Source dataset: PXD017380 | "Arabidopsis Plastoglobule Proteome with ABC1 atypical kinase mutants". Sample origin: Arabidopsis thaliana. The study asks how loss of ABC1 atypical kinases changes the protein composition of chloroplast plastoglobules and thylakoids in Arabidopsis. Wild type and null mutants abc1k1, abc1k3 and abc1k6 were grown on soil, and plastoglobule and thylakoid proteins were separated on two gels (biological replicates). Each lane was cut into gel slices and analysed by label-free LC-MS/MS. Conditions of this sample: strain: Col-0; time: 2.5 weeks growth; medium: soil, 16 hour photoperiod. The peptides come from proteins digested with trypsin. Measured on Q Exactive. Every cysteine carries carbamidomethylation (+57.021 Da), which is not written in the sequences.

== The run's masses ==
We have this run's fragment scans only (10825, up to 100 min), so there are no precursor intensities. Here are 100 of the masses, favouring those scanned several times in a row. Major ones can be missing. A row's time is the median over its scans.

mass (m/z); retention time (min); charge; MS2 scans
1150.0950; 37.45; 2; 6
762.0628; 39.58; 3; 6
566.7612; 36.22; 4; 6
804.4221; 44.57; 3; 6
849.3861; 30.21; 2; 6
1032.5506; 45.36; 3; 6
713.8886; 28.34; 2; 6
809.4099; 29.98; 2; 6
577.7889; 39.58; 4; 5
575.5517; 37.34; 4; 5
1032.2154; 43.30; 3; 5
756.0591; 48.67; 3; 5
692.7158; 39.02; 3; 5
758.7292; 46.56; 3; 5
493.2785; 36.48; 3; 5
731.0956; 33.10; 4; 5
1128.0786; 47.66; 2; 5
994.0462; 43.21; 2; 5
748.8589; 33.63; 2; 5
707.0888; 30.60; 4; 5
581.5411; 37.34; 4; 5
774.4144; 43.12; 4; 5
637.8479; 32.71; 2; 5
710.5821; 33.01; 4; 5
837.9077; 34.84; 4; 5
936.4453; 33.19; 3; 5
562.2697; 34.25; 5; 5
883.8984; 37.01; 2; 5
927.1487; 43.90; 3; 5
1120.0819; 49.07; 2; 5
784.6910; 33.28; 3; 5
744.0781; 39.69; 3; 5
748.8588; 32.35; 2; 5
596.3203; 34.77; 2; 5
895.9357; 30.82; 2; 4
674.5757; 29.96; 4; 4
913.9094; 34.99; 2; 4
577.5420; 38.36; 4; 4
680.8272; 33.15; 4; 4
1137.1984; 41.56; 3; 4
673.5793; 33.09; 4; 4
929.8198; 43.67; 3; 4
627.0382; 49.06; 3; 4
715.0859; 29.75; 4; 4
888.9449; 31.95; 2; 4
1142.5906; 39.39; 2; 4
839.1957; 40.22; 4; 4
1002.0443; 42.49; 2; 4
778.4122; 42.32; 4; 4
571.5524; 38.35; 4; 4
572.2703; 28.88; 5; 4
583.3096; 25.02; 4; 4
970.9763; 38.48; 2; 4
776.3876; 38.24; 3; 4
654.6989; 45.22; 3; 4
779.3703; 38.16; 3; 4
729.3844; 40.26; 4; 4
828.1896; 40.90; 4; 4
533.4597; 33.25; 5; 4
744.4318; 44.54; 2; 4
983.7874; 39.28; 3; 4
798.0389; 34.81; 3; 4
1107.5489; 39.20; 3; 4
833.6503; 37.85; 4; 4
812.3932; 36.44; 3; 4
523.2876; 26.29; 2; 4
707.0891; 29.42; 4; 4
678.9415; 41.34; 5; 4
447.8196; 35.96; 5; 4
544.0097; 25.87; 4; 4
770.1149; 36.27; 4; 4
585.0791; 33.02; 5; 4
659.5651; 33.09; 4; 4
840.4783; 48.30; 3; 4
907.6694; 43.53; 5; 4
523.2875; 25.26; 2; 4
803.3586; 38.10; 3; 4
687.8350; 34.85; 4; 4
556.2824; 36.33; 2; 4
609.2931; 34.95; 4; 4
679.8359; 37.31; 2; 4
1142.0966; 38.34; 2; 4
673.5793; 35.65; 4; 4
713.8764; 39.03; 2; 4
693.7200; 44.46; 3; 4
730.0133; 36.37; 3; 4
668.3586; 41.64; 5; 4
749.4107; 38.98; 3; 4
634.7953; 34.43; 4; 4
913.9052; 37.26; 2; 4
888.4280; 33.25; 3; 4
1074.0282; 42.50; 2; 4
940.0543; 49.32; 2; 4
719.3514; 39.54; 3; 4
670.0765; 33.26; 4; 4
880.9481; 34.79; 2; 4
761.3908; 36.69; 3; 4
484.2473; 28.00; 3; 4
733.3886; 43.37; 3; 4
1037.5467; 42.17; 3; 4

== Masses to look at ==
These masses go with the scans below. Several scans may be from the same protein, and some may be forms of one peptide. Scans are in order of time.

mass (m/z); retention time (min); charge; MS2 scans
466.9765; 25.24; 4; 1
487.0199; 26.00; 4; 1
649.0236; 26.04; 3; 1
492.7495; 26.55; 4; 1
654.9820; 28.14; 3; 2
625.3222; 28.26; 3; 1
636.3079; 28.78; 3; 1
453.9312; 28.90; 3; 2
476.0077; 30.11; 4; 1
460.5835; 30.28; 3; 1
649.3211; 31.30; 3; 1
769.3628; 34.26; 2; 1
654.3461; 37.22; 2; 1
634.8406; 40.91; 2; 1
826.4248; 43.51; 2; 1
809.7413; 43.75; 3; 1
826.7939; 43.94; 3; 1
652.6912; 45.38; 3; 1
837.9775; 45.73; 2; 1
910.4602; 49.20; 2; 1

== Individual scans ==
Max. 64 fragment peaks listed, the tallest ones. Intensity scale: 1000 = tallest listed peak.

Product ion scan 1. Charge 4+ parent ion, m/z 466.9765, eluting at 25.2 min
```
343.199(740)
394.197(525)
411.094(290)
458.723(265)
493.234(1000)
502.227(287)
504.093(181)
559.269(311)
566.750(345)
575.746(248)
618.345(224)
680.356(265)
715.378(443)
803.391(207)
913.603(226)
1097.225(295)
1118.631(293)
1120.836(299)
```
Assigned peaks:
y3 +PAR 343.199
y5 +QF 618.345
y6 +P 715.378
b5 559.269
b7(2+) +ID 394.197
b8(2+) +E 458.723
b9(2+) +S 502.227
b10(2+) +M(+15.99) 575.746
b9-18(2+) 493.234
b10-18(2+) 566.750
Likeliest peptide: HVGHQIDESM(+15.99)PQFPAR
Posterior probability: 90%
Competing matches: n/a
From: Pentatricopeptide repeat-containing protein MRL1, chloroplastic (MRL1, Q0WLC6)

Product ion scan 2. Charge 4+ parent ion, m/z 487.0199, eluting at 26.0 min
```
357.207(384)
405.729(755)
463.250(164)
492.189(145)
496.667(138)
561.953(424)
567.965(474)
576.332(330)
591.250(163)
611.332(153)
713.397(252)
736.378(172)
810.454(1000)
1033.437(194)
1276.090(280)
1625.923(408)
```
Assigned peaks:
y5 463.250
y6 +L 576.332
y7 +H 713.397
y7(2+) 357.207
y8 +P 810.454
y8(2+) 405.729
y17(3+) 611.332
Likeliest peptide: LIQHENVTVTPHLGASTK
Posterior probability: 90%
Competing matches: n/a
From: D-3-phosphoglycerate dehydrogenase 2, chloroplastic (PGDH2, O04130)

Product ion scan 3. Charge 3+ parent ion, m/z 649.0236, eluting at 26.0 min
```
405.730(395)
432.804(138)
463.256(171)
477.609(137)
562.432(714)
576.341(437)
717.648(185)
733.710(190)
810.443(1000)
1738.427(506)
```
Same neutral mass as scan 2, in a different charge state and at about the same time. Recurring here: scan 2's y5, y6, y8 and y8(2+).
Assigned peaks:
y5 463.256
y6 +L 576.341
y8 +PH 810.443
y8(2+) 405.730
Likeliest peptide: LIQHENVTVTPHLGASTK
Posterior probability: 60%
Competing matches: n/a
From: D-3-phosphoglycerate dehydrogenase 2, chloroplastic (PGDH2, O04130), if the peptide is right

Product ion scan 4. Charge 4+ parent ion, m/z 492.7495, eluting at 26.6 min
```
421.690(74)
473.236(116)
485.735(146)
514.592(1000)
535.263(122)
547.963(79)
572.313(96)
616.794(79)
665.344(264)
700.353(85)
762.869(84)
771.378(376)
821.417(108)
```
Assigned peaks:
y3 +YYK 473.236
y4 +V 572.313
y5 +Q 700.353
y10(2+) 665.344
y12(2+) +PD 771.378
y12(3+) 514.592
y12-17(2+) 762.869
Likeliest peptide: NNVVPDHNQHIQVYYK
Posterior probability: 90%
Competing matches: n/a
From: Dolichyl-diphosphooligosaccharide--protein glycosyltransferase subunit 1A (OST1A, Q9SFX3)

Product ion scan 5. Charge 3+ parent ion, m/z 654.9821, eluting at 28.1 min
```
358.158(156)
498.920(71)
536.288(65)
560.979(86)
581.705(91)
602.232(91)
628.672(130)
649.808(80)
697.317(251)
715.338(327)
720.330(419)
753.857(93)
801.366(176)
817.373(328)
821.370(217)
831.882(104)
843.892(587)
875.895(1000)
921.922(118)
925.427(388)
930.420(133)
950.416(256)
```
Assigned peaks:
y6 720.330
y7 +T 821.370
y8 +E 950.416
y12(2+) 697.317
y13(2+) +L 753.857
y15(2+) +DE 875.895
y16(2+) +V 925.427
y15-64(2+) 843.892
Likeliest peptide: LVDELEDAKETPEEM(+15.99)AK
Posterior probability: 90%
Competing matches: n/a
From: Transcription elongation factor SPT6 homolog (SPT6, A8MS85)

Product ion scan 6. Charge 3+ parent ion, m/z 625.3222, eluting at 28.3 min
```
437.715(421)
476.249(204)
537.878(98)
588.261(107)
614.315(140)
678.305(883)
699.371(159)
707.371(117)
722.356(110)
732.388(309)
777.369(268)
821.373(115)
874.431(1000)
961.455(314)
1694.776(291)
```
Assigned peaks:
y4 476.249
y6 +SD 678.305
y7 +V 777.369
y8 +P 874.431
y8(2+) 437.715
y9 +S 961.455
b6 699.371
Likeliest peptide: VVKEDQLTSPVSDSVDR
Posterior probability: 90%
Competing matches: n/a
From: Protein THALLO (THAL, Q8L3P4)

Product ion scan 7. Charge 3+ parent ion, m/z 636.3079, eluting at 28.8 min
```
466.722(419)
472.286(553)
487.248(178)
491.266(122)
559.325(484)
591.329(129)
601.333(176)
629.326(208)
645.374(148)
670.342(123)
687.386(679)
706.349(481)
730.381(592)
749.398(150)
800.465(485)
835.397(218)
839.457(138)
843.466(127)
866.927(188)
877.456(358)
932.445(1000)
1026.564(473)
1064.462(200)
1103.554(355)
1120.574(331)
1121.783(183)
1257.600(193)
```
Assigned peaks:
y4 472.286
y5 +E 601.333
y6 +E 730.381
y7 +L 843.466
y10 +GGY 1120.574
y11 +H 1257.600
y11(2+) 629.326
y15(2+) 866.927
b10 1064.462
y10-17 1103.554
Likeliest peptide: SSSM(+15.99)IQHGGYLEEPSIR
Posterior probability: 90%
Competing matches: n/a
From: THO complex subunit 2 (THO2, F4IAT2)
Probable co-eluting peptide: APLTAHASQPEIQSSLPR (3+), giving y5 559.325, b6 591.329, y6 687.386, b8 749.398, y7 800.465, b9 877.456, y9 1026.564

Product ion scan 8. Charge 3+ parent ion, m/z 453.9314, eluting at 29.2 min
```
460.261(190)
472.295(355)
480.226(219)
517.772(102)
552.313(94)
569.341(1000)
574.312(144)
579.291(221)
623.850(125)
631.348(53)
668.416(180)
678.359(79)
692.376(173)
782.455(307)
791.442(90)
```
Assigned peaks:
y4 472.295
y5 +P 569.341
y6 +V 668.416
y7 +N 782.455
y8(2+) +H 460.261
y9(2+) +D 517.772
y10(2+) +I 574.312
y11(2+) +V 623.850
b6 692.376
b7 +V 791.442
y5-17 552.313
Likeliest peptide: LVIDHNVPPSLR
Posterior probability: 99%
Competing matches: n/a
From: E3 ubiquitin-protein ligase UPL1 (UPL1, Q8GY23) (or a close relative)

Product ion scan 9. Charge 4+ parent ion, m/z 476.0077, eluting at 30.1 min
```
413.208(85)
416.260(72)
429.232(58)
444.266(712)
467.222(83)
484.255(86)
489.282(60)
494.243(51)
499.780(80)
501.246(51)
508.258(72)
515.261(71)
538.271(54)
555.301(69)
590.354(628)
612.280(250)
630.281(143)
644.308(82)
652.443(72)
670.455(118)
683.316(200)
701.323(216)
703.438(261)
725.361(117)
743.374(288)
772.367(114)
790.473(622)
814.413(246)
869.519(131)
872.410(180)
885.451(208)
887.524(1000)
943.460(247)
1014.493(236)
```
Assigned peaks:
y5 590.354
y6 +I 703.438
y7 +S 790.473
y8 +P 887.524
y8(2+) 444.266
b5 508.258
b7 +TY 772.367
b8 +L 885.451
b9 +E 1014.493
y8-18 869.519
y9-18(2+) 499.780
internal-PSID 413.208
internal-VHTY 501.246
internal-HTYL 515.261
Likeliest peptide: AAEVHTYLEPSIDSLKK
Posterior probability: 90%
Competing matches: n/a
From: Nucleoporin (AXX17_At4g44080, A0A178UWW7)

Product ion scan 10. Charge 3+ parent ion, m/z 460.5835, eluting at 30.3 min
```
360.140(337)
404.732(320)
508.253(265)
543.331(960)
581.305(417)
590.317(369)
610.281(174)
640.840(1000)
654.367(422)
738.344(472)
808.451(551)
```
Assigned peaks:
y4 543.331
y6 +HQ 808.451
y6(2+) 404.732
y9(2+) +EEL 590.317
y10(2+) +T 640.840
y5-17 654.367
y9-18(2+) 581.305
internal-TEE 360.140
internal-ELHQ 508.253
Likeliest peptide: VTEELHQPWLK
Posterior probability: 90%
Competing matches: n/a
From: Chromatin-remodeling ATPase INO80 (INO80, Q8RXS6)

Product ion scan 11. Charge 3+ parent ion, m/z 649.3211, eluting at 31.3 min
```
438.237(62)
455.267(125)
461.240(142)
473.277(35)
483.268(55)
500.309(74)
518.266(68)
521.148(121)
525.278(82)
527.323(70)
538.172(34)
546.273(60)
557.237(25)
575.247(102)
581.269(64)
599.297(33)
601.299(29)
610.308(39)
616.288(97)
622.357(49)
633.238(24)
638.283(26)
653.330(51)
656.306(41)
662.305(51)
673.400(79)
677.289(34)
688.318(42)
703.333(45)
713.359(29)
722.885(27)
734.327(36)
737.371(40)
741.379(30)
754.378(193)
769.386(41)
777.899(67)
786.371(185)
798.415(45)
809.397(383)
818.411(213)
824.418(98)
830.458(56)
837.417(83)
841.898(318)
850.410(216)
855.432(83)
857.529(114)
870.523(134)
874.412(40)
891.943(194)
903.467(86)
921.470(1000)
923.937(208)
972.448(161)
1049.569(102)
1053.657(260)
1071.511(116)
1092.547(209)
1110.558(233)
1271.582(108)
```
Assigned peaks:
y5 622.357
y6 +D 737.371
y7 +S 824.418
y8 +P 921.470
y8(2+) 461.240
y9 +K 1049.569
y9(2+) 525.278
y13(2+) 786.371
y14(2+) +Q 850.410
y15(2+) +F 923.937
y8-18 903.467
y13-64(2+) 754.378
y14-64(2+) 818.411
y14-17(2+) 841.898
y15-64(2+) 891.943
internal-PSDQF 575.247
Likeliest peptide: VFQM(+15.99)M(+15.99)DLKPSDQFISK
Posterior probability: 99%
Competing matches: n/a
From: ABC transporter B family member 26, chloroplastic (ABCB26, Q8RY46)

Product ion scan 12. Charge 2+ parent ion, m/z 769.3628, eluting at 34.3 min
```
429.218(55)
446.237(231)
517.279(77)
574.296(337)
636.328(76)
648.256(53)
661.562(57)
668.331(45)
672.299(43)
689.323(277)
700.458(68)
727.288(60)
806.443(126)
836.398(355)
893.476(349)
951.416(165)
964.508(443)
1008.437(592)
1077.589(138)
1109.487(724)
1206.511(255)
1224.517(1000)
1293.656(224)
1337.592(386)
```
Assigned peaks:
y4 446.237
y5 +A 517.279
y6 +G 574.296
y7 +D 689.323
y8 +F 836.398
y9 +D 951.416
y10 +G 1008.437
y11 +T 1109.487
y12 +D 1224.517
y13 +L 1337.592
y7-17 672.299
Likeliest peptide: SLLDTGDFDGANQGK
Posterior probability: 99%
Competing matches: n/a
From: Transcription elongation factor SPT6 homolog (SPT6, A8MS85)

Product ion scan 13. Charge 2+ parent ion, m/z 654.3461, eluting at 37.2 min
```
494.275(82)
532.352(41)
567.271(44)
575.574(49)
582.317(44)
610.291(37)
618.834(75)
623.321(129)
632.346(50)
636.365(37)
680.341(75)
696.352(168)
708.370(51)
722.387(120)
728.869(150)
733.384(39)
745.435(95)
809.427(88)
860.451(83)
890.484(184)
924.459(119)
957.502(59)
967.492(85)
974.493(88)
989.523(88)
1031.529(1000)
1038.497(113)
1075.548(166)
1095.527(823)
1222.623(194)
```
Assigned peaks:
y4 582.317
y5 +N 696.352
y6 +L 809.427
y7 +D 924.459
y8 +N 1038.497
y9 +G 1095.527
y6-64 745.435
y9-64 1031.529
b7-18 708.370
Likeliest peptide: VIGNDLNM(+15.99)IFR
Posterior probability: 99%
Competing matches: n/a
From: ABC transporter B family member 26, chloroplastic (ABCB26, Q8RY46)

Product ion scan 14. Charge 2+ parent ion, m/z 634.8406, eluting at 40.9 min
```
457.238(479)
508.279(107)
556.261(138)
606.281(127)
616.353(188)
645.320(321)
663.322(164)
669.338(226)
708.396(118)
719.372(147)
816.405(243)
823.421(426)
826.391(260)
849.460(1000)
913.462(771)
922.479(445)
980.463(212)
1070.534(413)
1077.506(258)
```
Assigned peaks:
y4 556.261
y5 +I 669.338
y6 +F 816.405
y7 +P 913.462
y7(2+) 457.238
y7-64 849.460
Likeliest peptide: LEIPFIAM(+15.99)YR
Posterior probability: 90%
Competing matches: n/a
From: Transcription elongation factor SPT6 homolog (SPT6, A8MS85) (or a close relative)

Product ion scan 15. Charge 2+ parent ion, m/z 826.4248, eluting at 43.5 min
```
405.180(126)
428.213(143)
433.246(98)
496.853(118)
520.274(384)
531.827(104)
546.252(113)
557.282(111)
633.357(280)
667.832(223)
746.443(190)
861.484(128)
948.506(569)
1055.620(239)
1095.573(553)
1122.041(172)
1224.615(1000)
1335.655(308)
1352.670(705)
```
Assigned peaks:
y4 433.246
y5 +S 520.274
y6 +I 633.357
y7 +I 746.443
y8 +D 861.484
y9 +S 948.506
y10 +F 1095.573
y11 +E 1224.615
y12 +Q 1352.670
b4 557.282
y12-17 1335.655
y12-18(2+) 667.832
internal-QEF 405.180
Likeliest peptide: LWQEFSDIISQASK
Posterior probability: 99%
Competing matches: n/a
From: Nucleoporin (AXX17_At4g44080, A0A178UWW7)

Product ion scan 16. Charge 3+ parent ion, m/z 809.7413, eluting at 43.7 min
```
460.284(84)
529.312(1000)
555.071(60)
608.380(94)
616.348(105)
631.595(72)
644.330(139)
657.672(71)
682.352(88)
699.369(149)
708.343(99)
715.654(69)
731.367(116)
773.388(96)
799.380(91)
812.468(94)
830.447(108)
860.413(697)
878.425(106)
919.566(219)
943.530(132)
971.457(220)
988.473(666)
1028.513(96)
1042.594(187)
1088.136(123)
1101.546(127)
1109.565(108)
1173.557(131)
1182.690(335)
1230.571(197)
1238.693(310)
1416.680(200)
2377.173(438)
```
Assigned peaks:
y5 529.312
y6 +D 644.330
y7 +E 773.388
y8 +S 860.413
y9 +Q 988.473
y10 +I 1101.546
y13 +ADE 1416.680
b7 699.369
y9-17 971.457
y15-18(2+) 799.380
b7-17 682.352
Likeliest peptide: ATNIDAILQAADEIQSEDPSVAR
Posterior probability: 90%
Competing matches: n/a
From: Callose synthase 10 (CALS10, Q9SJM0)

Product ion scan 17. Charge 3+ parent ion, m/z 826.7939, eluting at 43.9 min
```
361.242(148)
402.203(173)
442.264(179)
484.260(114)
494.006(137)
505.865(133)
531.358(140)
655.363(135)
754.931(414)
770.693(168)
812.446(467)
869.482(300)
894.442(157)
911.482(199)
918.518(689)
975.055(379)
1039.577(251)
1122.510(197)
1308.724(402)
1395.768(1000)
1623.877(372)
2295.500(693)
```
Assigned peaks:
y3 +TLK 361.242
y5 +VA 531.358
y12 1308.724
y13 +S 1395.768
y14(2+) +L 754.931
y15 +D 1623.877
y15(2+) 812.446
y17(2+) +VL 918.518
y18(2+) +I 975.055
b4 402.203
Likeliest peptide: NSVTQIVLDLSGQNEHLVVATLK
Posterior probability: 90%
Competing matches: n/a
From: Nucleoporin (AXX17_At4g44080, A0A178UWW7)

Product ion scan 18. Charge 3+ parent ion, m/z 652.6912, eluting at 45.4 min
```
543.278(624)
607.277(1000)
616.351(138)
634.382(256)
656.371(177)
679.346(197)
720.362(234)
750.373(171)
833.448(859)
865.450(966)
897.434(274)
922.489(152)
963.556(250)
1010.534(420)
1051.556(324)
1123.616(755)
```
Assigned peaks:
y5 607.277
y6 +L 720.362
y7 +L 833.448
y9 +AF 1051.556
y15(2+) 865.450
b10 1123.616
y5-64 543.278
Likeliest peptide: LILEDALHAFLLPSM(+15.99)EK
Posterior probability: 90%
Competing matches: n/a
From: Transcription elongation factor SPT6 homolog (SPT6, A8MS85)

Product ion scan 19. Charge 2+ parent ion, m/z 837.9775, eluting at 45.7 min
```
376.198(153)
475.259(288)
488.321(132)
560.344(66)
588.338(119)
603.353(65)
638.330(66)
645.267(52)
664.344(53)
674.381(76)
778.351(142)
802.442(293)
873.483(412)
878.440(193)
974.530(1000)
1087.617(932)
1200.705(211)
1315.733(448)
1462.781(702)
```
Assigned peaks:
y4 488.321
y5 +D 603.353
y6 +A 674.381
y7 +Q 802.442
y8 +A 873.483
y9 +T 974.530
y10 +L 1087.617
y11 +I 1200.705
y12 +D 1315.733
y13 +F 1462.781
b4 475.259
b5 +I 588.338
a5 560.344
Likeliest peptide: IVFDILTAQADLLSR
Posterior probability: 99%
Competing matches: n/a
From: Nucleoporin (AXX17_At4g44080, A0A178UWW7)

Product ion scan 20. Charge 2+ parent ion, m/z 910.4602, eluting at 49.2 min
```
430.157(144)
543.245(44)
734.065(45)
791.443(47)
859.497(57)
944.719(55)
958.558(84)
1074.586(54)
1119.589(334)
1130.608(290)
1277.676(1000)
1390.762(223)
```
Assigned peaks:
y7 859.497
y8 +V 958.558
y10 +GD 1130.608
y11 +F 1277.676
y12 +I 1390.762
b4 430.157
b5 +I 543.245
Likeliest peptide: DANEIFGDVDELLTIR
Posterior probability: 90%
Competing matches: n/a
From: Transcription elongation factor SPT6 homolog (SPT6, A8MS85)

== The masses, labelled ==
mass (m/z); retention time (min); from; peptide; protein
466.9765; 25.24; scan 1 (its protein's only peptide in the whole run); HVGHQIDESM(+15.99)PQFPAR; MRL1 (rests on one peptide)
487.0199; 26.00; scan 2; LIQHENVTVTPHLGASTK; PGDH2
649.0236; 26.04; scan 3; LIQHENVTVTPHLGASTK (uncertain); PGDH2, if the peptide is right
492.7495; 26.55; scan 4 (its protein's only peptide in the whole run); NNVVPDHNQHIQVYYK; OST1A (rests on one peptide)
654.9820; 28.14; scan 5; LVDELEDAKETPEEM(+15.99)AK; SPT6
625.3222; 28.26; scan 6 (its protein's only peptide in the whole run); VVKEDQLTSPVSDSVDR; THAL (rests on one peptide)
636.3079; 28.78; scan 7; SSSM(+15.99)IQHGGYLEEPSIR; THO2
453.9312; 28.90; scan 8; LVIDHNVPPSLR; UPL1 (or a close relative)
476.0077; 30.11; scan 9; AAEVHTYLEPSIDSLKK; Nucleoporin (A0A178UWW7)
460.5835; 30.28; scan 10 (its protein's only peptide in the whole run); VTEELHQPWLK; INO80 (rests on one peptide)
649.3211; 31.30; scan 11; VFQM(+15.99)M(+15.99)DLKPSDQFISK; ABCB26
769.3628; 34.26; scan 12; SLLDTGDFDGANQGK; SPT6
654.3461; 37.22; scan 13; VIGNDLNM(+15.99)IFR; ABCB26
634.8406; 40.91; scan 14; LEIPFIAM(+15.99)YR; SPT6 (or a close relative)
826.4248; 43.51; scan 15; LWQEFSDIISQASK; Nucleoporin (A0A178UWW7)
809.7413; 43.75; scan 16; ATNIDAILQAADEIQSEDPSVAR; CALS10
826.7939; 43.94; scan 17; NSVTQIVLDLSGQNEHLVVATLK; Nucleoporin (A0A178UWW7)
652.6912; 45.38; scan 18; LILEDALHAFLLPSM(+15.99)EK; SPT6
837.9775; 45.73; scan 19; IVFDILTAQADLLSR; Nucleoporin (A0A178UWW7)
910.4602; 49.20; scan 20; DANEIFGDVDELLTIR; SPT6

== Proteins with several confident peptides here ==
- Scans 5, 12, 14, 18 and 20: 5 peptides of Transcription elongation factor SPT6 homolog (SPT6, A8MS85). These scans cover residues 216-231, 338-347, 353-367, 504-520 and 654-670 of its 1647 residues. 1 of the peptides could also come from a close relative.
- Scans 9, 15, 17 and 19: 4 peptides of Nucleoporin (AXX17_At4g44080, A0A178UWW7). These scans cover residues 929-951, 1050-1063, 1402-1416 and 1942-1958 of its 1968 residues.
- Scans 11 and 13: 2 peptides of ABC transporter B family member 26, chloroplastic (ABCB26, Q8RY46). These scans cover residues 249-259 and 429-444 of its 700 residues.